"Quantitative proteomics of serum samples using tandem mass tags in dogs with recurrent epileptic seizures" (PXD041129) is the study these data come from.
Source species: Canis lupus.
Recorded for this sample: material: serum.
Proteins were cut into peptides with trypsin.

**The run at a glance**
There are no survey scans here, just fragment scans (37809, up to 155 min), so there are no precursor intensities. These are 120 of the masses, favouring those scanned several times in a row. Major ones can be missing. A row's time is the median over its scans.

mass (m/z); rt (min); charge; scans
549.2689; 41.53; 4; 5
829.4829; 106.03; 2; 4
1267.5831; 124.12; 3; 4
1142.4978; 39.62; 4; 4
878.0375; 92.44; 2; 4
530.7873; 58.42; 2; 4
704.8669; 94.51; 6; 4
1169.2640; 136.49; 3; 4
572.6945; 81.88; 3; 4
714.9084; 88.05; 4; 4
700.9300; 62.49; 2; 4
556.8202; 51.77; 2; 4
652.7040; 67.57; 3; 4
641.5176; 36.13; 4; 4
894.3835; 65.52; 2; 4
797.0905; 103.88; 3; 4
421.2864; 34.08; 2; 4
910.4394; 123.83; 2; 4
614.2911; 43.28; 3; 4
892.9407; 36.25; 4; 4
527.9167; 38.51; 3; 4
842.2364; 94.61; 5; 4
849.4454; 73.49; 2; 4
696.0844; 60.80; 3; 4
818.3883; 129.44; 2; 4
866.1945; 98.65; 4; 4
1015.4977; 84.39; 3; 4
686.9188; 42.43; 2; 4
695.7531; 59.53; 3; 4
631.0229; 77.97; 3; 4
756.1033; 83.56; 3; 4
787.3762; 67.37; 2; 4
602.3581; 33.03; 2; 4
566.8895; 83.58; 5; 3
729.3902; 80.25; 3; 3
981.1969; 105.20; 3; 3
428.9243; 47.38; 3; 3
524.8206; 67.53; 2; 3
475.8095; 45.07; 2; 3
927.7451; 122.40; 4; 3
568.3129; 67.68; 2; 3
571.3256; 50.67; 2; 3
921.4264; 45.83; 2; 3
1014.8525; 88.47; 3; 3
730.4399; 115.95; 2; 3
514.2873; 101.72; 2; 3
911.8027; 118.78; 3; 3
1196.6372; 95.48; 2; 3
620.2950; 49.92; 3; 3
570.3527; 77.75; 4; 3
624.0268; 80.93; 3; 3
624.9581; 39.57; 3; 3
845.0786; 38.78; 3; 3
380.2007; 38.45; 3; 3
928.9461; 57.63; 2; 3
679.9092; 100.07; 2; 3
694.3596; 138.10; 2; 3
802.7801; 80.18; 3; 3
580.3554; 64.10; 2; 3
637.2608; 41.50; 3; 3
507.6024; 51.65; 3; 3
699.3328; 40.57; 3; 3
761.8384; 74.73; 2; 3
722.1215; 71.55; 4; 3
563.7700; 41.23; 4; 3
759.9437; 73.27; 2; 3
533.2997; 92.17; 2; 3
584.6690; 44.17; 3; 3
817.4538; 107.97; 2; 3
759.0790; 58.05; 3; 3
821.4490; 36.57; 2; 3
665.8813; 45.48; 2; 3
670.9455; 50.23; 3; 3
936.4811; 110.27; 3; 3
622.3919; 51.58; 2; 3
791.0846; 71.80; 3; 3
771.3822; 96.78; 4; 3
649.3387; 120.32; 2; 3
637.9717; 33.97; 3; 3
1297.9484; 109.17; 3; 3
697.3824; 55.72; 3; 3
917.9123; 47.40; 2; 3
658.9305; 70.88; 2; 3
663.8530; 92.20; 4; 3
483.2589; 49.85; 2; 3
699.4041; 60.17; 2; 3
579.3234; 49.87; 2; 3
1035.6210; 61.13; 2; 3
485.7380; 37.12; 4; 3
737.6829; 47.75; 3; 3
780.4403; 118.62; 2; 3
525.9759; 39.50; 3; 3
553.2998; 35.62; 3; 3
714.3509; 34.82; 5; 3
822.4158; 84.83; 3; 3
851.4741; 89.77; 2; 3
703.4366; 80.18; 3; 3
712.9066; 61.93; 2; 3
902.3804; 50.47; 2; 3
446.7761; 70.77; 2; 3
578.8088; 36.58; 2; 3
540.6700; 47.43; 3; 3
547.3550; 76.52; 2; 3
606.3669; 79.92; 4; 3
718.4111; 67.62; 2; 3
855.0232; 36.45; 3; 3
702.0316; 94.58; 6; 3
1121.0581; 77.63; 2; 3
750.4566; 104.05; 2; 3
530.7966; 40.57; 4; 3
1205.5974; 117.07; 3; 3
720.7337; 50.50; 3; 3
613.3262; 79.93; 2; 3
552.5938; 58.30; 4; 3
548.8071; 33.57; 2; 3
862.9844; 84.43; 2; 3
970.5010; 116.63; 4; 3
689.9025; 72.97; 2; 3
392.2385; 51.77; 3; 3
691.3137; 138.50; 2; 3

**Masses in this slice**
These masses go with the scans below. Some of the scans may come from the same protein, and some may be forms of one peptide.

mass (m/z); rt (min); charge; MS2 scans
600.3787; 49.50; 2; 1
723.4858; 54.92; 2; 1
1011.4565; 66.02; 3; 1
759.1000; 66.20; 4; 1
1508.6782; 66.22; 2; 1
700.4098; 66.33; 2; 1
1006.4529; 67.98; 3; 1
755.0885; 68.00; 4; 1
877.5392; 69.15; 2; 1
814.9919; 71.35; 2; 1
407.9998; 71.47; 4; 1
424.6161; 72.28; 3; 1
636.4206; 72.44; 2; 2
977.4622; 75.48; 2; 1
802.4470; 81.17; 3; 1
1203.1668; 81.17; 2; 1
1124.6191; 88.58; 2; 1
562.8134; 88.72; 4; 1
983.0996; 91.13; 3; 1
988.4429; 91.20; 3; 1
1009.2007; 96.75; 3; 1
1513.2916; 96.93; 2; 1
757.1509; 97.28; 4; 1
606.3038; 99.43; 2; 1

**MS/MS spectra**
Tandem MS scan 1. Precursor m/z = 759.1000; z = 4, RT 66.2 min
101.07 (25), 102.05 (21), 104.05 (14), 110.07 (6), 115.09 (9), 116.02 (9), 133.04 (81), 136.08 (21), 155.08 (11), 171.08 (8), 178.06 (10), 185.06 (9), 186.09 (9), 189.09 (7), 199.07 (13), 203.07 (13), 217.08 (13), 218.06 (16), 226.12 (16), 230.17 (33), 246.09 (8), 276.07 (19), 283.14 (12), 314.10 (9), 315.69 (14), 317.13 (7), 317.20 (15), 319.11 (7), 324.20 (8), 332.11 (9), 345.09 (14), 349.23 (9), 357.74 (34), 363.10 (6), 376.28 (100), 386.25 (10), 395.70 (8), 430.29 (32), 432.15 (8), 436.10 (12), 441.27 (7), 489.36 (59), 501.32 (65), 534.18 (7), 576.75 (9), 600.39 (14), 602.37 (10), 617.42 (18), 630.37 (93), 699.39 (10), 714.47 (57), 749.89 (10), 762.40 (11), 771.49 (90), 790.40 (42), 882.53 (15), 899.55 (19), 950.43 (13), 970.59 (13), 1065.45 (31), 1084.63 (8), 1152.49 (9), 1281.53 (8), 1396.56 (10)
What each peak is: 101.07 immonium Q | 102.05 immonium E | 104.05 immonium M | 133.04 immonium C(cam) | 155.08 int(GP) | 171.08 int(ST-H2O) | 185.06 int(DS-H2O) | 186.09 int(NA) | 189.09 int(ST) | 199.07 int(SE-H2O) | 203.07 int(DS) | 217.08 int(SE) | 218.06 int(GC(cam)) | 226.12 int(PQ) | 230.17 tag ion | 276.07 int(C(cam)D) | 283.14 int(QGP) | 314.10 int(DSE-H2O) | 317.20 b1+ | 319.11 int(TGC(cam)) | 332.11 int(DSE) | 345.09 int(C(cam)DS-H2O) | 349.23 y4-NH3++ | 357.74 y4++ | 363.10 int(C(cam)DS) | 376.28 y1+ | 386.25 y5++ | 430.29 b2+ | 436.10 int(C(cam)C(cam)D) | 489.36 y2+ | 501.32 b3+ | 600.39 y3-NH3+ | 602.37 a4+ | 617.42 y3+ | 630.37 b4+ | 714.47 y4+ | 762.40 a5+ | 771.49 y5+ | 790.40 b5+ | 882.53 y6-NH3+ | 899.55 y6+ | 950.43 b6+ | 970.59 y7+ | 1065.45 b7+ | 1084.63 y8+ | 1152.49 b8+ | 1281.53 b9+ | 1396.56 b10+
Ranked matches:
* (tmt)-SLAEC(cam)C(cam)DSEDSTGC(cam)M(ox)NAQGPQLK(tmt) isolated at M+1	0.90

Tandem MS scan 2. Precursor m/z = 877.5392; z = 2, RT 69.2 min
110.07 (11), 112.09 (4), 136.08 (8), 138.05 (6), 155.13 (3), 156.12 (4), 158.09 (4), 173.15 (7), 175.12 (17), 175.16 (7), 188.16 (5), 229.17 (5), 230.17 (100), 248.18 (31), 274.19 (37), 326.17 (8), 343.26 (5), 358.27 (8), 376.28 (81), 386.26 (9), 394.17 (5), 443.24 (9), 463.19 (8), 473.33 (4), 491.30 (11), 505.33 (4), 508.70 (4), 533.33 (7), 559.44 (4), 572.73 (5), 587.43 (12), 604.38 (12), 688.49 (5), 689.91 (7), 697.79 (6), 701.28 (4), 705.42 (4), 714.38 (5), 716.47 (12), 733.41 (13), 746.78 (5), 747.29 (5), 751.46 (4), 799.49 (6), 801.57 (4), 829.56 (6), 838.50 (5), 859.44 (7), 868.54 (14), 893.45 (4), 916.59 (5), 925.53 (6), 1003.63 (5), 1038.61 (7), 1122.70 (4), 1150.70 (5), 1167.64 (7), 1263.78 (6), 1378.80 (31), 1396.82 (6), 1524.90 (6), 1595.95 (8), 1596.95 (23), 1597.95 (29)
What each peak is: 230.17 tag ion | 358.27 y1-H2O+ | 376.28 y1+ | 491.30 y2+ | 559.44 a1+ | 587.43 b1+ | 604.38 y3+ | 688.49 a2+ | 689.91 b8++ | 716.47 b2+ | 751.46 y4+ | 801.57 a3+ | 829.56 b3+ | 838.50 y5+ | 868.54 precursor-H2O++ | 916.59 b4+ | 925.53 y6+ | 1003.63 b5+ | 1038.61 y7+ | 1122.70 a6+ | 1150.70 b6+ | 1167.64 y8+ | 1263.78 b7+ | 1378.80 b8+
Ranked matches:
* (tmt)-K(tmt)ELSSFIDK(tmt)	0.99

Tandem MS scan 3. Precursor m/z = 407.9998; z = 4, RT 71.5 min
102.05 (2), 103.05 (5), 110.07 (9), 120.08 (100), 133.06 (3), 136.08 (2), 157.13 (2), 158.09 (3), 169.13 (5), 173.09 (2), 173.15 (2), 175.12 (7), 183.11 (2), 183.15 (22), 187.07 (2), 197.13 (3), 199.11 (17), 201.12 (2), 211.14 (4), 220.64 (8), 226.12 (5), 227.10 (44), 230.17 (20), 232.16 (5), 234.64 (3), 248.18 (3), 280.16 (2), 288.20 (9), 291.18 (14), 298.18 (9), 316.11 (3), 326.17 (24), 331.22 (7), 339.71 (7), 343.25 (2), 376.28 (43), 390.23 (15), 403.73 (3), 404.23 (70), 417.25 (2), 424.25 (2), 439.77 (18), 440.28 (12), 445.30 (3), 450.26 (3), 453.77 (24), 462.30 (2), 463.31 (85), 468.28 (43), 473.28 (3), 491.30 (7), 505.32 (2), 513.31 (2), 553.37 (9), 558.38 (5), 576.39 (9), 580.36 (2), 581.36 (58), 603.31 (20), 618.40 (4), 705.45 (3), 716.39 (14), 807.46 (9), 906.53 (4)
What each peak is: 102.05 immonium E | 110.07 immonium H | 120.08 immonium F | 183.11 int(LS-H2O) | 183.15 int(LP-CO) | 199.11 int(PE-CO) | 201.12 int(LS) | 211.14 int(LP) | 227.10 int(PE) | 230.17 tag ion | 232.16 y2++ | 234.64 b2++ | 291.18 b3++ | 326.17 int(PEV) | 331.22 b1+ | 339.71 b4++ | 376.28 y1+ | 404.23 b5++ | 445.30 y2-H2O+ | 450.26 b2-H2O+ | 453.77 b6++ | 463.31 y2+ | 468.28 b2+ | 553.37 a3+ | 558.38 y3-H2O+ | 576.39 y3+ | 581.36 b3+ | 705.45 y4-H2O+ | 807.46 b5+ | 906.53 b6+
Ranked matches:
* (tmt)-THLPEVFLSK(tmt)	0.99

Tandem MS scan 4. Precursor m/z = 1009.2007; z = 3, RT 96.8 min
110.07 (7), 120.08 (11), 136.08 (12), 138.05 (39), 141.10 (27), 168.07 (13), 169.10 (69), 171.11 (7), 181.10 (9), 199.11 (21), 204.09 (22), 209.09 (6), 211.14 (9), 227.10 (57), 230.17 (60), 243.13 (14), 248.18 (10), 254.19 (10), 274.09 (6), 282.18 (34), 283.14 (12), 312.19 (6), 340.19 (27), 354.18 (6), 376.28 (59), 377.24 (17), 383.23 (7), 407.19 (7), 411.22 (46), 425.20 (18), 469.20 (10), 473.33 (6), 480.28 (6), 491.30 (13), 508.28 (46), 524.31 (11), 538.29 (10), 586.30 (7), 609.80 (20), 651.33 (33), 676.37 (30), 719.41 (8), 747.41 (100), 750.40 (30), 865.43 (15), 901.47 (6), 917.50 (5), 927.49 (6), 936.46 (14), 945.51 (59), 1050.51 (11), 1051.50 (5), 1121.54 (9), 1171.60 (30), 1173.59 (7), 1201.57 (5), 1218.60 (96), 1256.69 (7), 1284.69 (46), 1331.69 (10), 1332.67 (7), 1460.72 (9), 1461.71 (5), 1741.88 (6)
What each peak is: 120.08 immonium F | 141.10 int(PA-CO) | 169.10 int(PA) | 171.11 int(PT-CO) | 181.10 int(PT-H2O) | 199.11 int(PT) | 209.09 int(PE-H2O) | 211.14 int(LP) | 227.10 int(PE) | 230.17 tag ion | 243.13 int(EL) | 282.18 int(LPA) | 283.14 int(PAN) | 340.19 int(PEL) | 354.18 int(PANA) | 376.28 y1+ | 377.24 b1+ | 411.22 int(ELPA) | 425.20 int(PTPE) | 469.20 int(PANAD) | 480.28 a2+ | 491.30 y2+ | 508.28 b2+ | 524.31 int(PAIEL) | 538.29 int(PTPEL) | 609.80 y9++ | 651.33 y3+ | 676.37 b4+ | 719.41 a5+ | 747.41 b5+ | 750.40 y4+ | 865.43 y5+ | 927.49 b7-H2O+ | 936.46 y6+ | 945.51 b7+ | 1050.51 y7+ | 1121.54 y8+ | 1171.60 b9+ | 1201.57 y9-NH3+ | 1218.60 y9+ | 1256.69 a10+ | 1284.69 b10+ | 1331.69 y10+ | 1460.72 y11+
Ranked matches:
* (tmt)-FMPAAPTPELPAIELPANADVC(cam)DK(tmt)	0.99

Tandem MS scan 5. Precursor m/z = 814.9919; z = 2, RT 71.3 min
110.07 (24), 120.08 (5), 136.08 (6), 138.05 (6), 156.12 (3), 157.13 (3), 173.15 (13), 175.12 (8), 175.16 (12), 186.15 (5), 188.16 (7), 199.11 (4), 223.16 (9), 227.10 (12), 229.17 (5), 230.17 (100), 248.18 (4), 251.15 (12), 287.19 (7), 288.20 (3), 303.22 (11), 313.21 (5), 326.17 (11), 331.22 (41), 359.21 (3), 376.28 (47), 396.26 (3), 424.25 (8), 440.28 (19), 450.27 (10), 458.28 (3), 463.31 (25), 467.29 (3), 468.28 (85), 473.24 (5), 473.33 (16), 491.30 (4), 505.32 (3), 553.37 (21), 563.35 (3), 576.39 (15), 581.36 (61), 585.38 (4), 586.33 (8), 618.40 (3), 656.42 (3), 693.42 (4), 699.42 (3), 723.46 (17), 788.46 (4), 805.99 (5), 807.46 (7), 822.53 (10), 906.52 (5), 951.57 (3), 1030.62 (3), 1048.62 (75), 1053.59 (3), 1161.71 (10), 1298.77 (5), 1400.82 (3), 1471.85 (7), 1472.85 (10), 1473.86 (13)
Same neutral mass as scan 3, at another charge and at about the same time. The peaks in common include scan 3's b1+, b2+, b3+, b5+, b6+, y1+, y2+ and y3+.
What each peak is: 110.07 immonium H | 120.08 immonium F | 199.11 int(PE-CO) | 223.16 int(HL-CO) | 227.10 int(PE) | 230.17 tag ion | 251.15 int(HL) | 303.22 a1+ | 326.17 int(PEV) | 331.22 b1+ | 376.28 y1+ | 440.28 a2+ | 450.27 b2-H2O+ | 463.31 y2+ | 467.29 y6-H2O++ | 468.28 b2+ | 473.24 int(PEVF) | 553.37 a3+ | 563.35 b3-H2O+ | 576.39 y3+ | 581.36 b3+ | 723.46 y4+ | 805.99 precursor-H2O++ | 807.46 b5+ | 822.53 y5+ | 906.52 b6+ | 951.57 y6+ | 1030.62 y7-H2O+ | 1048.62 y7+ | 1053.59 b7+ | 1161.71 y8+ | 1298.77 y9+
Ranked matches:
* (tmt)-THLPEVFLSK(tmt)	0.99

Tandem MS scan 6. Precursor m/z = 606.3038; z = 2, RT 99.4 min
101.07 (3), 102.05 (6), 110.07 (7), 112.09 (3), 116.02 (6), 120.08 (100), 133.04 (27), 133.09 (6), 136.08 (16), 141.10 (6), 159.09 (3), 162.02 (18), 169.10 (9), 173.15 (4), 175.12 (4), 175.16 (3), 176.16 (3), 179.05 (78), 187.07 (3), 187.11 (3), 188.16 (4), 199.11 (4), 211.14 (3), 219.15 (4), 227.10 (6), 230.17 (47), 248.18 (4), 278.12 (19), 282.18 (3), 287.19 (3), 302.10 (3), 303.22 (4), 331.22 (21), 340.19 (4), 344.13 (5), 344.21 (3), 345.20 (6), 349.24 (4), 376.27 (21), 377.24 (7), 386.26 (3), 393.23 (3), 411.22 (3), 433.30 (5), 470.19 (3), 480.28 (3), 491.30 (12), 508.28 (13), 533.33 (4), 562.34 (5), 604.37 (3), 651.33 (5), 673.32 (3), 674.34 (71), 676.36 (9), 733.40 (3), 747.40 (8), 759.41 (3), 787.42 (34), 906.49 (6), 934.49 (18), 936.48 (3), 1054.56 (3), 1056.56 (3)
What each peak is: 120.08 immonium F | 133.04 immonium C(cam) | 179.05 y1+ | 230.17 tag ion | 278.12 y2+ | 303.22 a1+ | 331.22 b1+ | 344.13 int(PMD) | 674.34 b4+ | 787.42 b5+ | 906.49 a6+ | 934.49 b6+
Ranked matches:
* (tmt)-TPMDIFVC(cam)	0.95

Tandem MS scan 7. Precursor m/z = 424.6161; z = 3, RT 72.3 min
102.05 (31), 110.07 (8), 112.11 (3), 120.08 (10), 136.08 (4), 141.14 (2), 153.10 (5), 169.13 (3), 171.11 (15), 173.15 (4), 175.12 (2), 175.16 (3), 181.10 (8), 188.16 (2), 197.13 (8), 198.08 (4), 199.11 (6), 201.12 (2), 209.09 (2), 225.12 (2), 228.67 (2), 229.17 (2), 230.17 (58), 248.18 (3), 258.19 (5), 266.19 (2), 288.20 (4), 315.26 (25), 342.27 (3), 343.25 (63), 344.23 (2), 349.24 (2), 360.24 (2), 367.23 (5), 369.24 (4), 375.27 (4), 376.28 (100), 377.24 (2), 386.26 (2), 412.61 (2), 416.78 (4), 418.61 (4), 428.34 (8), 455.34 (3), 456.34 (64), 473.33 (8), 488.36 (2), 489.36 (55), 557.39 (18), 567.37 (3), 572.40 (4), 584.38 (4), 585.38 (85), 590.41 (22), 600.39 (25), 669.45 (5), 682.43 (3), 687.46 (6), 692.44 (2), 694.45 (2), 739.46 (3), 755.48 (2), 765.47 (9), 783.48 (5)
What each peak is: 102.05 immonium E | 171.11 int(PT-CO) | 181.10 int(PT-H2O) | 199.11 int(PT) | 230.17 tag ion | 315.26 a1+ | 343.25 b1+ | 376.28 y1+ | 418.61 precursor-H2O+++ | 428.34 a2+ | 456.34 b2+ | 489.36 y2+ | 557.39 a3+ | 567.37 b3-H2O+ | 572.40 y3-H2O+ | 585.38 b3+ | 590.41 y3+ | 669.45 y4-H2O+ | 682.43 b4+ | 687.46 y4+ | 755.48 a5+ | 765.47 b5-H2O+ | 783.48 b5+
Ranked matches:
* (tmt)-ILEPTLK(tmt)	0.99

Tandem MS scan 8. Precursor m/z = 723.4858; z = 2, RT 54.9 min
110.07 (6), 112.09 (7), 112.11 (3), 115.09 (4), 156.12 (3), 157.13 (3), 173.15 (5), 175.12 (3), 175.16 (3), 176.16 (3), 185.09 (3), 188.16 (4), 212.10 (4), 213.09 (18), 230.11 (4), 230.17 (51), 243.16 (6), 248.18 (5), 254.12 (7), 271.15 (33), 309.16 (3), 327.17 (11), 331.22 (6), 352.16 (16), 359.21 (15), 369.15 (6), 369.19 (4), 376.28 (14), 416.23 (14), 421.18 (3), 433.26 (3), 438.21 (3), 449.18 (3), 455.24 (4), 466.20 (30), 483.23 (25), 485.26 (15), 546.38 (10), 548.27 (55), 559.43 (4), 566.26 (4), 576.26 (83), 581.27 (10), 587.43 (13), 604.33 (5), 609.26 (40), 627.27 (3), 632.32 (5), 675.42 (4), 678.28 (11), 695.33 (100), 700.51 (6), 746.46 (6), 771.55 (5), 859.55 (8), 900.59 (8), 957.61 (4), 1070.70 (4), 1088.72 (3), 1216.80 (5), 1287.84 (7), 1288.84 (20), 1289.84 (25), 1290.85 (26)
What each peak is: 230.17 tag ion | 376.28 y1+ | 546.38 y3+ | 559.43 a1+ | 587.43 b1+ | 675.42 y4+ | 700.51 b2+ | 746.46 y5+ | 771.55 b3+ | 859.55 y6+ | 900.59 b4+ | 957.61 b5+ | 1070.70 b6+
Ranked matches:
* (tmt)-K(tmt)LAEGLK(tmt)	0.90

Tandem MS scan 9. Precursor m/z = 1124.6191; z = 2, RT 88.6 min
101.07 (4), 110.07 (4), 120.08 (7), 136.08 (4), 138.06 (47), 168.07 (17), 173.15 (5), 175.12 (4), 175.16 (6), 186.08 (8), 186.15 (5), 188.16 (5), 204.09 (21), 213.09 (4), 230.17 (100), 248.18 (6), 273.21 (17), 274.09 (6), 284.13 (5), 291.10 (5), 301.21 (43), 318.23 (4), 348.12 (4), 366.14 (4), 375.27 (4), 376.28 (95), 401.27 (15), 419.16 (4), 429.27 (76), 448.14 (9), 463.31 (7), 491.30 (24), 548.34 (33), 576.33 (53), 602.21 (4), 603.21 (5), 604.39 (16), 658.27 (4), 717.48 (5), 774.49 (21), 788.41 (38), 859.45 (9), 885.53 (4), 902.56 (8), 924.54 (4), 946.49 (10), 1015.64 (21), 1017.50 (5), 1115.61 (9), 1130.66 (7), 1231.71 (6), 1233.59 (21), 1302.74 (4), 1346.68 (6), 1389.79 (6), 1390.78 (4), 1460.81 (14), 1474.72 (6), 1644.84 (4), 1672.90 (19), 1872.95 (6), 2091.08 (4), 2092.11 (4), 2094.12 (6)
What each peak is: 101.07 immonium Q | 120.08 immonium F | 213.09 int(PD) | 230.17 tag ion | 273.21 a1+ | 284.13 int(PDA) | 301.21 b1+ | 376.28 y1+ | 401.27 a2+ | 429.27 b2+ | 491.30 y2+ | 548.34 a3+ | 576.33 b3+ | 604.39 y3+ | 717.48 y4+ | 774.49 y5+ | 788.41 b5+ | 859.45 b6+ | 885.53 y6-NH3+ | 902.56 y6+ | 946.49 b7+ | 1015.64 y7+ | 1115.61 precursor-H2O++ | 1130.66 y8+ | 1231.71 y9+ | 1233.59 b10+ | 1302.74 y10+ | 1346.68 b11+ | 1389.79 y11+ | 1460.81 y12+ | 1474.72 b12+ | 1644.84 b14+ | 1672.90 y14+ | 1872.95 b16+
Ranked matches:
* (tmt)-AQFPDASATDLQGLIDK(tmt)	0.99

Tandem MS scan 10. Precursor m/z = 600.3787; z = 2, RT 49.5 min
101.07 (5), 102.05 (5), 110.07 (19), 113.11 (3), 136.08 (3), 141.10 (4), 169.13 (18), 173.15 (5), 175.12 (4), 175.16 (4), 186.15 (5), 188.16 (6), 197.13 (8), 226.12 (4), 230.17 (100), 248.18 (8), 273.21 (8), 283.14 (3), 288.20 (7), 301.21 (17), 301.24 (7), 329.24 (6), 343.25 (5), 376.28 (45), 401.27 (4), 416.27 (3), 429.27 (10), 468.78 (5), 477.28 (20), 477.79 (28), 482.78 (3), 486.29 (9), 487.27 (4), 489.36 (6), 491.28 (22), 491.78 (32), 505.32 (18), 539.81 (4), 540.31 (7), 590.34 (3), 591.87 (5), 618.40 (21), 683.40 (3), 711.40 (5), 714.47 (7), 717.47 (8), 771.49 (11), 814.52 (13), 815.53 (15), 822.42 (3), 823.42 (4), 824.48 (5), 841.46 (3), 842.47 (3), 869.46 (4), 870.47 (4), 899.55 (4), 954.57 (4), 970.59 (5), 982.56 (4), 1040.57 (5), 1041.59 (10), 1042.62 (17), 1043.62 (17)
What each peak is: 101.07 immonium Q | 230.17 tag ion | 273.21 a1+ | 283.14 int(QGP) | 301.21 b1+ | 376.28 y1+ | 401.27 a2+ | 429.27 b2+ | 486.29 b3+ | 489.36 y2+ | 591.87 precursor-NH3++ | 683.40 a5+ | 711.40 b5+ | 714.47 y4+ | 771.49 y5+ | 824.48 b6+ | 899.55 y6+
Ranked matches:
* (tmt)-AQGPQLK(tmt)	0.95

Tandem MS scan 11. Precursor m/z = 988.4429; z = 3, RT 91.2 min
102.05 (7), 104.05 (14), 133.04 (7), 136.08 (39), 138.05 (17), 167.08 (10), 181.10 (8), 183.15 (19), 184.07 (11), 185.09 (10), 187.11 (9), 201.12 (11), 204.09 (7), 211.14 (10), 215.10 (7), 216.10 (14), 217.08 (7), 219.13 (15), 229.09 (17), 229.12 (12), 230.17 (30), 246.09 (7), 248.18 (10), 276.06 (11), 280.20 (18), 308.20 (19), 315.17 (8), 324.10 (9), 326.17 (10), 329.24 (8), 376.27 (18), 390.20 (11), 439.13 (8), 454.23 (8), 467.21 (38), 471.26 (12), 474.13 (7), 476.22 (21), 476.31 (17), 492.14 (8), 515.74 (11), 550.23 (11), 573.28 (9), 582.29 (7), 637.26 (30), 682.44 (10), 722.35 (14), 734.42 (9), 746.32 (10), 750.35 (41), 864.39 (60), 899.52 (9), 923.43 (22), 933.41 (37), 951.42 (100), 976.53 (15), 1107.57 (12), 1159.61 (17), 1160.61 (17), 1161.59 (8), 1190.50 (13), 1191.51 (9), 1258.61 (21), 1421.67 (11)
What each peak is: 102.05 immonium E | 104.05 immonium M | 133.04 immonium C(cam) | 136.08 immonium Y | 201.12 y2-H2O+ | 219.13 y2+ | 230.17 tag ion | 308.20 int(PPI) | 315.17 y3-H2O+ | 390.20 b1+ | 439.13 int(YC(cam)D) | 471.26 int(PPIY) | 492.14 int(C(cam)DSE) | 550.23 b2+ | 637.26 b3+ | 722.35 a4+ | 746.32 int(PPIYC(cam)D) | 750.35 b4+ | 864.39 b5+ | 923.43 a6+ | 933.41 b6-H2O+ | 951.42 b6+ | 1258.61 b9+ | 1421.67 b10+
Ranked matches:
* (tmt)-C(cam)C(cam)SINSPPIYC(cam)DSEIDVEM(ox)NNTV isolated at M+1	0.80
* (tmt)-C(cam)C(cam)SINSPPIYC(cam)DSEIDVEM(ox)N(deam)NTV	0.05

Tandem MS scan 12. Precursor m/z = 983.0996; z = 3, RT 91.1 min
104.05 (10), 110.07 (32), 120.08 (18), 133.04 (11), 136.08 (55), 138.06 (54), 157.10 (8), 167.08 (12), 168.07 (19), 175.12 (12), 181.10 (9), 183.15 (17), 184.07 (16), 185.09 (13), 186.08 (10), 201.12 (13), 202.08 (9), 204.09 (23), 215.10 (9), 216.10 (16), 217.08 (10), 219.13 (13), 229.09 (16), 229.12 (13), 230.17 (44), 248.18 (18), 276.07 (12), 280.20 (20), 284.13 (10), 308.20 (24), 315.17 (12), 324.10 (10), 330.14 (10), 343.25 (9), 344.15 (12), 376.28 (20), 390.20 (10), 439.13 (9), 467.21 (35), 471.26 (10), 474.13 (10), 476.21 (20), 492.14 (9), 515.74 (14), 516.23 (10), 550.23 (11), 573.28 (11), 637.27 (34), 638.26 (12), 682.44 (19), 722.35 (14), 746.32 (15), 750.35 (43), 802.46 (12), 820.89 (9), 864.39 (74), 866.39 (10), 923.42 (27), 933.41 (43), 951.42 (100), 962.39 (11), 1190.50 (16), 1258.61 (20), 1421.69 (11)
What each peak is: 104.05 immonium M | 133.04 immonium C(cam) | 136.08 immonium Y | 201.12 y2-H2O+ | 219.13 y2+ | 230.17 tag ion | 308.20 int(PPI) | 315.17 y3-H2O+ | 330.14 int(NNT) | 344.15 int(DVE) | 390.20 b1+ | 439.13 int(YC(cam)D) | 471.26 int(PPIY) | 492.14 int(C(cam)DSE) | 550.23 b2+ | 637.27 b3+ | 722.35 a4+ | 746.32 int(PPIYC(cam)D) | 750.35 b4+ | 864.39 b5+ | 923.42 a6+ | 933.41 b6-H2O+ | 951.42 b6+ | 1258.61 b9+ | 1421.69 b10+
Ranked matches:
* (tmt)-C(cam)C(cam)SINSPPIYC(cam)DSEIDVEMNNTV isolated at M+1	0.85

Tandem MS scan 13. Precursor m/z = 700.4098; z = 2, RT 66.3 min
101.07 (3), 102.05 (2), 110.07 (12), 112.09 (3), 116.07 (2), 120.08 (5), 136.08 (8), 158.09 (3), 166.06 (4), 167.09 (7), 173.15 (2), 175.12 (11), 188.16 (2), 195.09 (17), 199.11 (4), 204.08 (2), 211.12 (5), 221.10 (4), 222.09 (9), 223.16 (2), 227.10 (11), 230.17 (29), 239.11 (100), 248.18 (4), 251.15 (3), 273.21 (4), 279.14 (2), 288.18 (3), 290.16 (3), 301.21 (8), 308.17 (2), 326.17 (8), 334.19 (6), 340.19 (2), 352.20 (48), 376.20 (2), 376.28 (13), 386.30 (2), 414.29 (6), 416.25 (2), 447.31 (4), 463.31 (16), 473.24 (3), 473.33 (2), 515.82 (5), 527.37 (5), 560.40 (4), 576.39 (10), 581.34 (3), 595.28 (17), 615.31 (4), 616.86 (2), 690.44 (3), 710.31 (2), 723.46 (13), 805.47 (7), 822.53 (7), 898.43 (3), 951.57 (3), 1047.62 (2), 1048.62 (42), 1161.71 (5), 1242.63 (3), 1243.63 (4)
Relative to scan 5, the neutral mass is about 229.16 Da lighter. Recurring here: scan 5's y1+, y2+, y3+, y4+, y5+, y6+, y7+ and y8+. Shifted by that mass: that scan's b2+ to 239.11, b3+ to 352.20.
What each peak is: 102.05 immonium E | 110.07 immonium H | 120.08 immonium F | 199.11 int(PE-CO) | 211.12 a2+ | 221.10 b2-H2O+ | 223.16 int(HL-CO) | 227.10 int(PE) | 230.17 tag ion | 239.11 b2+ | 251.15 int(HL) | 326.17 int(PEV) | 334.19 b3-H2O+ | 340.19 int(LPE) | 352.20 b3+ | 376.28 y1+ | 463.31 y2+ | 473.24 int(PEVF) | 576.39 y3+ | 723.46 y4+ | 822.53 y5+ | 951.57 y6+ | 1048.62 y7+ | 1161.71 y8+
Ranked matches:
* THLPEVFLSK(tmt)	0.99

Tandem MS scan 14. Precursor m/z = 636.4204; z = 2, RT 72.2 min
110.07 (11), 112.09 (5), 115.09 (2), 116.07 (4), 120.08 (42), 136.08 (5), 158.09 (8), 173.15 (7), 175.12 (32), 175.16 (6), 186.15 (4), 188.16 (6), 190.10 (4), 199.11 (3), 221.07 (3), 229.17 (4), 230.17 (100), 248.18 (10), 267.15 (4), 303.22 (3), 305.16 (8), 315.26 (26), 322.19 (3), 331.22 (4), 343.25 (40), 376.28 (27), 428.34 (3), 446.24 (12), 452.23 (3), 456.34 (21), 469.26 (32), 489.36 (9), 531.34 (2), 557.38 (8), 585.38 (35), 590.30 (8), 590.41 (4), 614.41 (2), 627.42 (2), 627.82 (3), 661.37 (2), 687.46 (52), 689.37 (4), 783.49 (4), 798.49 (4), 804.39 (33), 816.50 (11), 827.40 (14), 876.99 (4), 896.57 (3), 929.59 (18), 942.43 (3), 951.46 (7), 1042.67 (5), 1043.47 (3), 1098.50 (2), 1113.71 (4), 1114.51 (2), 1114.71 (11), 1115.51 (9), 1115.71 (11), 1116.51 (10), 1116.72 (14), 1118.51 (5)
Same neutral mass as scan 7, at another charge and at about the same time. Recurring here: that scan's b1+, b2+, b3+, b5+, y1+, y2+, y3+ and y4+.
What each peak is: 230.17 tag ion | 315.26 a1+ | 343.25 b1+ | 376.28 y1+ | 428.34 a2+ | 456.34 b2+ | 489.36 y2+ | 557.38 a3+ | 585.38 b3+ | 590.41 y3+ | 627.42 precursor-H2O++ | 687.46 y4+ | 783.49 b5+ | 798.49 y5-H2O+ | 816.50 y5+ | 896.57 b6+ | 929.59 y6+
Ranked matches:
* (tmt)-ILEPTLK(tmt)	0.99
Probable second peptide in the scan: (tmt)-TDGSVDFFR, charge 2, m/z 636.82; its peaks: 175.12 y1+ | 322.19 y2+ | 446.24 b2+ | 469.26 y3+ | 590.30 b4+ | 689.37 b5+ | 804.39 b6+ | 827.40 y7+ | 942.43 y8+ | 951.46 b7+

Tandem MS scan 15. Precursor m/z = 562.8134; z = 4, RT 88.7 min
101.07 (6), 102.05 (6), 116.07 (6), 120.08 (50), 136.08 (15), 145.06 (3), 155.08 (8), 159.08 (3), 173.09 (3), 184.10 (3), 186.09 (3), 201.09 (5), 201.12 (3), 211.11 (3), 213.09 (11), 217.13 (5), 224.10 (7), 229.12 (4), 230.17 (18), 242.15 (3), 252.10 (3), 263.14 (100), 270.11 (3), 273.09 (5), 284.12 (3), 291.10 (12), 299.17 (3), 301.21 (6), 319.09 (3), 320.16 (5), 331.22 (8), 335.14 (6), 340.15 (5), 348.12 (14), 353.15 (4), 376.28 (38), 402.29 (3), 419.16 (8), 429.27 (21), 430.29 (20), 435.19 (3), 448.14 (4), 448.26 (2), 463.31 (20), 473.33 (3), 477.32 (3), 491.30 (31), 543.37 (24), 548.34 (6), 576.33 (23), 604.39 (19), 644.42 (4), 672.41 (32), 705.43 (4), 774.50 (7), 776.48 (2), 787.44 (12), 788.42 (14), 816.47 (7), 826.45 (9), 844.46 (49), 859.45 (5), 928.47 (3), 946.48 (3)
The same neutral mass as scan 9, at another charge and at about the same time. Shared peaks include that scan's b2+, b5+, b6+, b7+, y1+, y2+, y3+ and y5+.
What each peak is: 101.07 immonium Q | 120.08 immonium F | 230.17 tag ion | 284.12 int(PDA) | 299.17 int(LQG) | 301.21 b1+ | 376.28 y1+ | 429.27 b2+ | 491.30 y2+ | 548.34 a3+ | 604.39 y3+ | 774.50 y5+ | 788.42 b5+ | 859.45 b6+ | 928.47 b7-H2O+ | 946.48 b7+
Ranked matches:
* (tmt)-AQFPDASATDLQGLIDK(tmt)	0.99

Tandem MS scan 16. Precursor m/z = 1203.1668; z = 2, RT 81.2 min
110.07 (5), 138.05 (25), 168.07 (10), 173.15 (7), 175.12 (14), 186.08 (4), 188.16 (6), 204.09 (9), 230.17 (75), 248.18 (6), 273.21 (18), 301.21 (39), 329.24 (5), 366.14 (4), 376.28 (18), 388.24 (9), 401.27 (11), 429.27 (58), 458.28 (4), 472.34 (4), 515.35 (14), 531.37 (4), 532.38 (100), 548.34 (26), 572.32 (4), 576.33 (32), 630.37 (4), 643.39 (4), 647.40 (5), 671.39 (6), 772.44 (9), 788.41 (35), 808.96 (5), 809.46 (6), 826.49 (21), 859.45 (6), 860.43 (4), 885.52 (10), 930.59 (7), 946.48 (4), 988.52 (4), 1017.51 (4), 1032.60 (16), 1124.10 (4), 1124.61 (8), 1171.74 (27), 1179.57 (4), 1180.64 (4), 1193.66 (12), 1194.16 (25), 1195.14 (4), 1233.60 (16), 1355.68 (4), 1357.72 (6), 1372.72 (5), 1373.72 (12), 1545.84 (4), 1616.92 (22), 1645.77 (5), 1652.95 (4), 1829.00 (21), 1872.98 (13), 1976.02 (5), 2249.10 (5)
What each peak is: 175.12 y1+ | 230.17 tag ion | 273.21 a1+ | 301.21 b1+ | 401.27 a2+ | 429.27 b2+ | 515.35 y2-NH3+ | 532.38 y2+ | 548.34 a3+ | 576.33 b3+ | 630.37 y3-NH3+ | 647.40 y3+ | 788.41 b5+ | 808.96 y13++ | 809.46 y13++ 13C | 859.45 b6+ | 930.59 y6+ | 946.48 b7+ | 988.52 y16++ | 1017.51 b8+ | 1171.74 y8+ | 1193.66 precursor-H2O++ | 1194.16 precursor-NH3++ | 1233.60 b10+ | 1616.92 y13+ | 1829.00 y15+ | 1872.98 b16+
Ranked matches:
* (tmt)-AQFPDASATDLQGLIDK(tmt)R isolated at M+1	0.99

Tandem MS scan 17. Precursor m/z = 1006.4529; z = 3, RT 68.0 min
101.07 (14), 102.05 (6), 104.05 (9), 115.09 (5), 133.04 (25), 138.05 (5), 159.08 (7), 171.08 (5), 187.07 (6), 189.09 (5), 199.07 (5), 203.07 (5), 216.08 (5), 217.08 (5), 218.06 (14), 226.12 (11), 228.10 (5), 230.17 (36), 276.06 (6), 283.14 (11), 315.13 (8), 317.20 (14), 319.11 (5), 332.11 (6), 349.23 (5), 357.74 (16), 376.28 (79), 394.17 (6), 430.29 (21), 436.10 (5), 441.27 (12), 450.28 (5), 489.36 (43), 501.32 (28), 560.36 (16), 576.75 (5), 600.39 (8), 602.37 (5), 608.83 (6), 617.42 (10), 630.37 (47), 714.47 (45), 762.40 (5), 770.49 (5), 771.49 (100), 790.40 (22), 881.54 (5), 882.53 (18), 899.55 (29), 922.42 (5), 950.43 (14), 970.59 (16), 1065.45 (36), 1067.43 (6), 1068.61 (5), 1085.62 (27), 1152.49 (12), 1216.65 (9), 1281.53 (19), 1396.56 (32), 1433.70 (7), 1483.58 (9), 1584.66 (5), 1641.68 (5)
Relative to scan 10, this peptide measures about 1817.59 Da heavier. Shared peaks include scan 10's y1+, y2+, y4+, y5+ and y6+.
What each peak is: 101.07 immonium Q | 102.05 immonium E | 104.05 immonium M | 133.04 immonium C(cam) | 159.08 int(TG) | 171.08 int(ST-H2O) | 187.07 int(N(deam)A) | 189.09 int(ST) | 199.07 int(SE-H2O) | 203.07 int(DS) | 217.08 int(SE) | 218.06 int(GC(cam)) | 226.12 int(PQ) | 230.17 tag ion | 276.06 int(C(cam)D) | 283.14 int(QGP) | 315.13 int(N(deam)AQ) | 317.20 b1+ | 319.11 int(TGC(cam)) | 332.11 int(DSE) | 349.23 y4-NH3++ | 357.74 y4++ | 376.28 y1+ | 430.29 b2+ | 436.10 int(C(cam)C(cam)D) | 450.28 y6++ | 489.36 y2+ | 501.32 b3+ | 600.39 y3-NH3+ | 602.37 a4+ | 608.83 y9++ | 617.42 y3+ | 630.37 b4+ | 714.47 y4+ | 762.40 a5+ | 771.49 y5+ | 790.40 b5+ | 882.53 y6-NH3+ | 899.55 y6+ | 950.43 b6+ | 970.59 y7+ | 1065.45 b7+ | 1085.62 y8+ | 1152.49 b8+ | 1216.65 y9+ | 1281.53 b9+ | 1396.56 b10+ | 1433.70 y11+ | 1483.58 b11+
Ranked matches:
* (tmt)-SLAEC(cam)C(cam)DSEDSTGC(cam)MN(deam)AQGPQLK(tmt)	0.99

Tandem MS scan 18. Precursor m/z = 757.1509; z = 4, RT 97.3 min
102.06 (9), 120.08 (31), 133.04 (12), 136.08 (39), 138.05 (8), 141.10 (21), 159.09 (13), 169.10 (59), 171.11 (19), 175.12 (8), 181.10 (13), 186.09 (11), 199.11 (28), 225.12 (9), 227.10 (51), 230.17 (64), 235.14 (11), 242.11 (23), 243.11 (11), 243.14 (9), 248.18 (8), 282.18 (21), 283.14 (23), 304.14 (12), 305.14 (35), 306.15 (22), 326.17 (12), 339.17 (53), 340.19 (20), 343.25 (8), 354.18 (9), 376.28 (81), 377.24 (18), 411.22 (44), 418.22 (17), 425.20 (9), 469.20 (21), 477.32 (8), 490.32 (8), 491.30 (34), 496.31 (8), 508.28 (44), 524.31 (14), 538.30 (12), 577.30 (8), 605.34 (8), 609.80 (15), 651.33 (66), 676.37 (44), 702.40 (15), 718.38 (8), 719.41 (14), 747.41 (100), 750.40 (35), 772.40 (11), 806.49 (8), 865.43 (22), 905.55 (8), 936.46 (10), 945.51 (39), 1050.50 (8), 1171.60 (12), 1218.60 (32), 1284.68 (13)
Same neutral mass as scan 4, at another charge. Recurring here: scan 4's y2+, y3+, y4+, y5+, y6+, y7+, y9+ and y9++.
What each peak is: 102.06 immonium E | 120.08 immonium F | 133.04 immonium C(cam) | 141.10 int(PA-CO) | 169.10 int(PA) | 171.11 int(PT-CO) | 181.10 int(PT-H2O) | 186.09 int(AN) | 199.11 int(PT) | 227.10 int(PE) | 230.17 tag ion | 282.18 int(LPA) | 283.14 int(PAN) | 326.17 y3++ | 354.18 int(PANA) | 376.28 y1+ | 377.24 b1+ | 411.22 int(ELPA) | 425.20 int(PTPE) | 469.20 int(PANAD) | 491.30 y2+ | 508.28 b2+ | 524.31 int(PAIEL) | 609.80 y9++ | 651.33 y3+ | 676.37 b4+ | 719.41 a5+ | 747.41 b5+ | 750.40 y4+ | 865.43 y5+ | 936.46 y6+ | 945.51 b7+ | 1050.50 y7+ | 1171.60 b9+ | 1218.60 y9+ | 1284.68 b10+
Ranked matches:
* (tmt)-FMPAAPTPELPAIELPANADVC(cam)DK(tmt)	0.99

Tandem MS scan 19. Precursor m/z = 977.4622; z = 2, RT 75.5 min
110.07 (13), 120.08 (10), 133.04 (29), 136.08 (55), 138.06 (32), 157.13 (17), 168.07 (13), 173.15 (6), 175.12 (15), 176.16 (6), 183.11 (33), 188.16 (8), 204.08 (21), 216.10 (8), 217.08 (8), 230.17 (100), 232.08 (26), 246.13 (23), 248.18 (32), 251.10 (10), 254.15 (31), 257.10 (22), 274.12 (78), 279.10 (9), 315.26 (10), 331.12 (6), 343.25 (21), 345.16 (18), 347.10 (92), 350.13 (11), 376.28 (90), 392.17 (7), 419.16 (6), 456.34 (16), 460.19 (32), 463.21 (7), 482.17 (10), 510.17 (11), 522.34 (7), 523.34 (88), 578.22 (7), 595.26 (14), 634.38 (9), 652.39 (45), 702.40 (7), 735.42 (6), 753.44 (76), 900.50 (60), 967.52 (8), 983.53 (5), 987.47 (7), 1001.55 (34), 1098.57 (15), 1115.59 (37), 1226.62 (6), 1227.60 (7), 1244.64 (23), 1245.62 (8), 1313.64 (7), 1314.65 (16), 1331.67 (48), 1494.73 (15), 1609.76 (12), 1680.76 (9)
What each peak is: 120.08 immonium F | 133.04 immonium C(cam) | 136.08 immonium Y | 204.08 int(C(cam)A-CO) | 216.10 int(NT) | 217.08 int(SE) | 230.17 tag ion | 232.08 int(C(cam)A) | 246.13 a2+ | 251.10 int(YS) | 274.12 b2+ | 279.10 int(DY) | 331.12 int(SEN) | 345.16 b3+ | 347.10 int(C(cam)AD) | 350.13 int(ADY) | 376.28 y1+ | 460.19 b4+ | 510.17 int(C(cam)ADY) | 523.34 y2+ | 634.38 y3-H2O+ | 652.39 y3+ | 735.42 y4-H2O+ | 753.44 y4+ | 900.50 y5+ | 983.53 y6-H2O+ | 1001.55 y6+ | 1098.57 y7-NH3+ | 1115.59 y7+ | 1226.62 y8-H2O+ | 1227.60 y8-NH3+ | 1244.64 y8+ | 1314.65 y9-NH3+ | 1331.67 y9+ | 1494.73 y10+ | 1609.76 y11+
Ranked matches:
* LC(cam)ADYSENTFTEFK(tmt)	0.99

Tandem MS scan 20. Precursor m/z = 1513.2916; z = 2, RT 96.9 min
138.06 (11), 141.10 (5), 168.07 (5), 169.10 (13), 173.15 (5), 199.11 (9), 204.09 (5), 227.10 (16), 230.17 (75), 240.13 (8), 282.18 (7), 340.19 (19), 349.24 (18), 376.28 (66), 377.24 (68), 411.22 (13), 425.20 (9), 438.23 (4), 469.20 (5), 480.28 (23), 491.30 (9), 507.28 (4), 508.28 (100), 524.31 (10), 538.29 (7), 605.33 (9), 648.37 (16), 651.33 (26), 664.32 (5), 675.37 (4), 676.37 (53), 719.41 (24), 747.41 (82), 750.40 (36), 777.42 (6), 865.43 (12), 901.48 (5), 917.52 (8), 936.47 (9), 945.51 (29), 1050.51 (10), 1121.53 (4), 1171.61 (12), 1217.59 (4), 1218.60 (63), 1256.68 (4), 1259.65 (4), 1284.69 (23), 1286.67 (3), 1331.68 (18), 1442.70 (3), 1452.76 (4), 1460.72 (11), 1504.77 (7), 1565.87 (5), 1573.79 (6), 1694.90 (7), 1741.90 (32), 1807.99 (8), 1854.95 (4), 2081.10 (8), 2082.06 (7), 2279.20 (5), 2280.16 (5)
The same neutral mass as scan 18, in a different charge state and at about the same time. Recurring here: scan 18's y1+, y2+, y3+, y4+, y5+, y6+, y7+ and y9+.
What each peak is: 141.10 int(PA-CO) | 169.10 int(PA) | 199.11 int(PT) | 227.10 int(PE) | 230.17 tag ion | 240.13 int(PAA) | 282.18 int(LPA) | 340.19 int(PEL) | 349.24 a1+ | 376.28 y1+ | 377.24 b1+ | 411.22 int(ELPA) | 425.20 int(PTPE) | 438.23 int(PAAPT) | 469.20 int(PANAD) | 480.28 a2+ | 491.30 y2+ | 508.28 b2+ | 524.31 int(PAIEL) | 538.29 int(PTPEL) | 605.33 b3+ | 648.37 a4+ | 651.33 y3+ | 676.37 b4+ | 719.41 a5+ | 747.41 b5+ | 750.40 y4+ | 865.43 y5+ | 917.52 a7+ | 936.47 y6+ | 945.51 b7+ | 1050.51 y7+ | 1171.61 b9+ | 1218.60 y9+ | 1259.65 y22++ | 1284.69 b10+ | 1331.68 y10+ | 1460.72 y11+ | 1504.77 precursor-NH3++ | 1565.87 b13+ | 1694.90 b14+ | 1741.90 y14+ | 1807.99 b15+ | 2279.20 y19+
Ranked matches:
* (tmt)-FMPAAPTPELPAIELPANADVC(cam)DK(tmt)	0.99

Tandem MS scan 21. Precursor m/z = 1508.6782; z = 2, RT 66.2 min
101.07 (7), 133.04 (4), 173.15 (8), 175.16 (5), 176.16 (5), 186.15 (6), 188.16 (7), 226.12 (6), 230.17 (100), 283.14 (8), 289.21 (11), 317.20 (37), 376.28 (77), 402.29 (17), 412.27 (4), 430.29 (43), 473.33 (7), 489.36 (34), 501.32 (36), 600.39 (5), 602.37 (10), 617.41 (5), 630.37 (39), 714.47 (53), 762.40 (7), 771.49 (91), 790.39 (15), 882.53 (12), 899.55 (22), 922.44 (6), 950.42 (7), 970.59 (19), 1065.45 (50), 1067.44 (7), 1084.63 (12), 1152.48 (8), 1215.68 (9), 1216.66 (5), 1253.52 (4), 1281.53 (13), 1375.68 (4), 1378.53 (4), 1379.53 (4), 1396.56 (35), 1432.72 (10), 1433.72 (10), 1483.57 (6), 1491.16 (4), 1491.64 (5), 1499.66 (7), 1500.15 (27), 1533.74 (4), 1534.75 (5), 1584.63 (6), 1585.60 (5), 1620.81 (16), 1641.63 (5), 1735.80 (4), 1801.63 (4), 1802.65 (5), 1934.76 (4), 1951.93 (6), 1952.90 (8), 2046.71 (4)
Compared with scan 17, the neutral mass is about 1.00 Da lighter. Recurring here: that scan's b11+, y1+, y2+, y3+, y4+, y5+, y6+ and y7+. Moved by the same mass: scan 17's y8+ to 1084.63, y9+ to 1215.68, y11+ to 1432.72.
What each peak is: 101.07 immonium Q | 133.04 immonium C(cam) | 226.12 int(PQ) | 230.17 tag ion | 283.14 int(QGP) | 289.21 a1+ | 317.20 b1+ | 376.28 y1+ | 402.29 a2+ | 412.27 b2-H2O+ | 430.29 b2+ | 473.33 a3+ | 489.36 y2+ | 501.32 b3+ | 600.39 y3-NH3+ | 602.37 a4+ | 617.41 y3+ | 630.37 b4+ | 714.47 y4+ | 762.40 a5+ | 771.49 y5+ | 790.39 b5+ | 882.53 y6-NH3+ | 899.55 y6+ | 922.44 a6+ | 950.42 b6+ | 970.59 y7+ | 1065.45 b7+ | 1084.63 y8+ | 1152.48 b8+ | 1215.68 y9+ | 1281.53 b9+ | 1375.68 y10+ | 1378.53 b10-H2O+ | 1379.53 b10-H2O+ 13C | 1396.56 b10+ | 1432.72 y11+ | 1433.72 y11+ 13C | 1483.57 b11+ | 1499.66 precursor-H2O++ | 1500.15 precursor-NH3++ | 1533.74 y12+ | 1534.75 y12+ 13C | 1584.63 b12+ | 1620.81 y13+ | 1641.63 b13+ | 1735.80 y14+ | 1951.93 y16+
Ranked matches:
* (tmt)-SLAEC(cam)C(cam)DSEDSTGC(cam)MNAQGPQLK(tmt)	0.99

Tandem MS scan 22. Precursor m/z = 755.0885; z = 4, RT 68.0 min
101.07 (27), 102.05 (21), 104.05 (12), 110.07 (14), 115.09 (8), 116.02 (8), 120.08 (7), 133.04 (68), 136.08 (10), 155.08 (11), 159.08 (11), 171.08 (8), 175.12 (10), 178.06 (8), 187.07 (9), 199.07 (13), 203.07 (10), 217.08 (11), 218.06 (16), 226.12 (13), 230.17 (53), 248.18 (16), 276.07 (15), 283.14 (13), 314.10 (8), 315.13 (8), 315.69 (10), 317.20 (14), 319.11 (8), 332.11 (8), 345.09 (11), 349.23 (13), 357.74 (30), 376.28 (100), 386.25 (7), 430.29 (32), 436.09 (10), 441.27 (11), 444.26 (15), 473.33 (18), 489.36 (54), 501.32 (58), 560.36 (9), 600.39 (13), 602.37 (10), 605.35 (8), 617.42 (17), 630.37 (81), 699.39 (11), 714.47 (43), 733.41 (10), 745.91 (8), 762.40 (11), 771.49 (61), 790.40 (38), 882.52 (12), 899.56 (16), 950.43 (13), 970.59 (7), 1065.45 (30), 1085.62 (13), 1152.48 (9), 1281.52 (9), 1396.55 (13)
Same neutral mass as scan 17, in a different charge state and at about the same time. Recurring here: scan 17's y2+, y3+, y4+, y4++, y5+, y6+, y7+ and y8+.
What each peak is: 101.07 immonium Q | 102.05 immonium E | 104.05 immonium M | 133.04 immonium C(cam) | 155.08 int(GP) | 159.08 int(TG) | 187.07 int(N(deam)A) | 199.07 int(SE-H2O) | 203.07 int(DS) | 217.08 int(SE) | 218.06 int(GC(cam)) | 226.12 int(PQ) | 230.17 tag ion | 276.07 int(C(cam)D) | 283.14 int(QGP) | 314.10 int(DSE-H2O) | 315.13 int(N(deam)AQ) | 317.20 b1+ | 319.11 int(TGC(cam)) | 332.11 int(DSE) | 349.23 y4-NH3++ | 357.74 y4++ | 376.28 y1+ | 386.25 y5++ | 430.29 b2+ | 436.09 int(C(cam)C(cam)D) | 473.33 a3+ | 489.36 y2+ | 501.32 b3+ | 600.39 y3-NH3+ | 602.37 a4+ | 617.42 y3+ | 630.37 b4+ | 714.47 y4+ | 762.40 a5+ | 771.49 y5+ | 790.40 b5+ | 882.52 y6-NH3+ | 899.56 y6+ | 950.43 b6+ | 970.59 y7+ | 1065.45 b7+ | 1085.62 y8+ | 1152.48 b8+ | 1281.52 b9+ | 1396.55 b10+
Ranked matches:
* (tmt)-SLAEC(cam)C(cam)DSEDSTGC(cam)MN(deam)AQGPQLK(tmt)	0.95

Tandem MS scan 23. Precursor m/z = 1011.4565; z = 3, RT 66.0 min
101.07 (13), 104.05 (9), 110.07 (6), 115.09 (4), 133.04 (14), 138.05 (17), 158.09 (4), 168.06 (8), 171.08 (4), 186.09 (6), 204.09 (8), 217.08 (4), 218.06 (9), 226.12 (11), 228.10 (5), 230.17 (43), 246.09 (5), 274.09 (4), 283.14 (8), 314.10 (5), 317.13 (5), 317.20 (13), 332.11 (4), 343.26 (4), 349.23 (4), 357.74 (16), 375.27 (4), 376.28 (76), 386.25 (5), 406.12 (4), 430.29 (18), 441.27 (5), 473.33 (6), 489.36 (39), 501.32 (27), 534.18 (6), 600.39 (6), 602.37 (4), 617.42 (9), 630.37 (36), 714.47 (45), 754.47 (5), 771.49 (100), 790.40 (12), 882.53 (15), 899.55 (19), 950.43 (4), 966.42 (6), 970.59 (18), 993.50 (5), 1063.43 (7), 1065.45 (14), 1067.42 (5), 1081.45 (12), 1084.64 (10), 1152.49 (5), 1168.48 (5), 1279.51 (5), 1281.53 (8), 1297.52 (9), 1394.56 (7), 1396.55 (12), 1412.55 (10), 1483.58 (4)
Compared with scan 21, this peptide measures about 16.01 Da heavier. Shared peaks include scan 21's y1+, y2+, y3+, y4+, y5+, y6+, y7+ and y8+.
What each peak is: 101.07 immonium Q | 104.05 immonium M | 133.04 immonium C(cam) | 158.09 int(NA-CO) | 186.09 int(NA) | 217.08 int(SE) | 218.06 int(GC(cam)) | 226.12 int(PQ) | 230.17 tag ion | 283.14 int(QGP) | 314.10 int(DSE-H2O) | 317.20 b1+ | 332.11 int(DSE) | 349.23 y4-NH3++ | 357.74 y4++ | 376.28 y1+ | 386.25 y5++ | 430.29 b2+ | 473.33 a3+ | 489.36 y2+ | 501.32 b3+ | 600.39 y3-NH3+ | 602.37 a4+ | 617.42 y3+ | 630.37 b4+ | 714.47 y4+ | 754.47 y5-NH3+ | 771.49 y5+ | 790.40 b5+ | 882.53 y6-NH3+ | 899.55 y6+ | 950.43 b6+ | 970.59 y7+ | 1065.45 b7+ | 1084.64 y8+ | 1152.49 b8+ | 1281.53 b9+ | 1396.55 b10+ | 1483.58 b11+
Ranked matches:
* (tmt)-SLAEC(cam)C(cam)DSEDSTGC(cam)M(ox)NAQGPQLK(tmt)	0.99

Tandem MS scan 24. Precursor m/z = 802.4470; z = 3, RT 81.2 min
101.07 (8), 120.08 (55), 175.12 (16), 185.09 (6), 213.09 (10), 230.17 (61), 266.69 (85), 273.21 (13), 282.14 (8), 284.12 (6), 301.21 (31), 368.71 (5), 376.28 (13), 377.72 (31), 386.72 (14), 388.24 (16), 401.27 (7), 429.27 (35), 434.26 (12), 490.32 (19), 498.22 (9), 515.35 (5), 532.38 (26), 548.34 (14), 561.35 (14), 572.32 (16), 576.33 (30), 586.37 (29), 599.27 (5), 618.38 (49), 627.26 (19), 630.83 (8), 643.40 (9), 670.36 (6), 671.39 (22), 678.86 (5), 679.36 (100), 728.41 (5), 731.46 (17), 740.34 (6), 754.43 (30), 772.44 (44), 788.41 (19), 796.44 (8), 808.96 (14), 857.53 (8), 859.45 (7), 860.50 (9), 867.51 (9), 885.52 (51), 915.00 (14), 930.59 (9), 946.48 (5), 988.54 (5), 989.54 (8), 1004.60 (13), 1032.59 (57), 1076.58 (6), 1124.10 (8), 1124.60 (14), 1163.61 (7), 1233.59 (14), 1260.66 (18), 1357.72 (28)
What each peak is: 101.07 immonium Q | 120.08 immonium F | 175.12 y1+ | 230.17 tag ion | 266.69 y2++ | 273.21 a1+ | 284.12 int(PDA) | 301.21 b1+ | 401.27 a2+ | 429.27 b2+ | 515.35 y2-NH3+ | 532.38 y2+ | 548.34 a3+ | 576.33 b3+ | 586.37 y8++ | 788.41 b5+ | 796.44 precursor-NH3+++ | 808.96 y13++ | 859.45 b6+ | 915.00 y15++ | 930.59 y6+ | 946.48 b7+ | 988.54 y16++ | 1233.59 b10+
Ranked matches:
* (tmt)-AQFPDASATDLQGLIDK(tmt)R isolated at M+1	0.99

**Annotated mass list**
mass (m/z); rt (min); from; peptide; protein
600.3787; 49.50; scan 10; (tmt)-AQGPQLK(tmt); Vitamin D-binding protein (A0A8P0TJY2)
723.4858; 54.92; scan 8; (tmt)-K(tmt)LAEGLK(tmt); Vitamin D-binding protein (A0A8P0TJY2)
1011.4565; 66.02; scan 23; (tmt)-SLAEC(cam)C(cam)DSEDSTGC(cam)M(ox)NAQGPQLK(tmt); Vitamin D-binding protein (A0A8P0TJY2)
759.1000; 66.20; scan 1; (tmt)-SLAEC(cam)C(cam)DSEDSTGC(cam)M(ox)NAQGPQLK(tmt) isolated at M+1; Vitamin D-binding protein (A0A8P0TJY2)
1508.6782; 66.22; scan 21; (tmt)-SLAEC(cam)C(cam)DSEDSTGC(cam)MNAQGPQLK(tmt); Vitamin D-binding protein (A0A8P0TJY2)
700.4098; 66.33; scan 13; THLPEVFLSK(tmt); Vitamin D-binding protein (A0A8P0TJY2)
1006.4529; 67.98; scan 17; (tmt)-SLAEC(cam)C(cam)DSEDSTGC(cam)MN(deam)AQGPQLK(tmt); Vitamin D-binding protein (A0A8P0TJY2)
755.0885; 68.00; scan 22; (tmt)-SLAEC(cam)C(cam)DSEDSTGC(cam)MN(deam)AQGPQLK(tmt); Vitamin D-binding protein (A0A8P0TJY2)
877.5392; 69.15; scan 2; (tmt)-K(tmt)ELSSFIDK(tmt); Vitamin D-binding protein (A0A8P0TJY2)
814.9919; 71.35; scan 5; (tmt)-THLPEVFLSK(tmt); Vitamin D-binding protein (A0A8P0TJY2)
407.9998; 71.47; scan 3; (tmt)-THLPEVFLSK(tmt); Vitamin D-binding protein (A0A8P0TJY2)
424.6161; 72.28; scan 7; (tmt)-ILEPTLK(tmt); Vitamin D-binding protein (A0A8P0TJY2)
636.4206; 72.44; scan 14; (tmt)-ILEPTLK(tmt); Vitamin D-binding protein (A0A8P0TJY2)
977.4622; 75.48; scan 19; LC(cam)ADYSENTFTEFK(tmt); Vitamin D-binding protein (A0A8P0TJY2)
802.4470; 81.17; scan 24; (tmt)-AQFPDASATDLQGLIDK(tmt)R isolated at M+1; Vitamin D-binding protein (A0A8P0TJY2)
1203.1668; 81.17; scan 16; (tmt)-AQFPDASATDLQGLIDK(tmt)R isolated at M+1; Vitamin D-binding protein (A0A8P0TJY2)
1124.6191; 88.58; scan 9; (tmt)-AQFPDASATDLQGLIDK(tmt); Vitamin D-binding protein (A0A8P0TJY2)
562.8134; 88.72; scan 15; (tmt)-AQFPDASATDLQGLIDK(tmt); Vitamin D-binding protein (A0A8P0TJY2)
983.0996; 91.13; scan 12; (tmt)-C(cam)C(cam)SINSPPIYC(cam)DSEIDVEMNNTV isolated at M+1; Vitamin D-binding protein (A0A8P0TJY2)
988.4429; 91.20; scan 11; (tmt)-C(cam)C(cam)SINSPPIYC(cam)DSEIDVEM(ox)NNTV isolated at M+1 (uncertain); Vitamin D-binding protein (A0A8P0TJY2)
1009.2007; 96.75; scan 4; (tmt)-FMPAAPTPELPAIELPANADVC(cam)DK(tmt); Vitamin D-binding protein (A0A8P0TJY2)
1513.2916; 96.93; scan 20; (tmt)-FMPAAPTPELPAIELPANADVC(cam)DK(tmt); Vitamin D-binding protein (A0A8P0TJY2)
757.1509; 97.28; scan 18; (tmt)-FMPAAPTPELPAIELPANADVC(cam)DK(tmt); Vitamin D-binding protein (A0A8P0TJY2)
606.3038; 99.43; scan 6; (tmt)-TPMDIFVC(cam); Vitamin D-binding protein (A0A8P0TJY2)

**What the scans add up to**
- Scans 1, 2, 3, 4, 5, 6, 7, 8, 9, 10, 11, 12, 13, 14, 15, 16, 17, 18, 19, 20, 21, 22, 23 and 24: 12 peptides of Vitamin D-binding protein (GC, A0A8P0TJY2). These scans cover residues 321-328, 331-354, 371-419, 423-436, 438-462 and 469-491 of its 491 residues.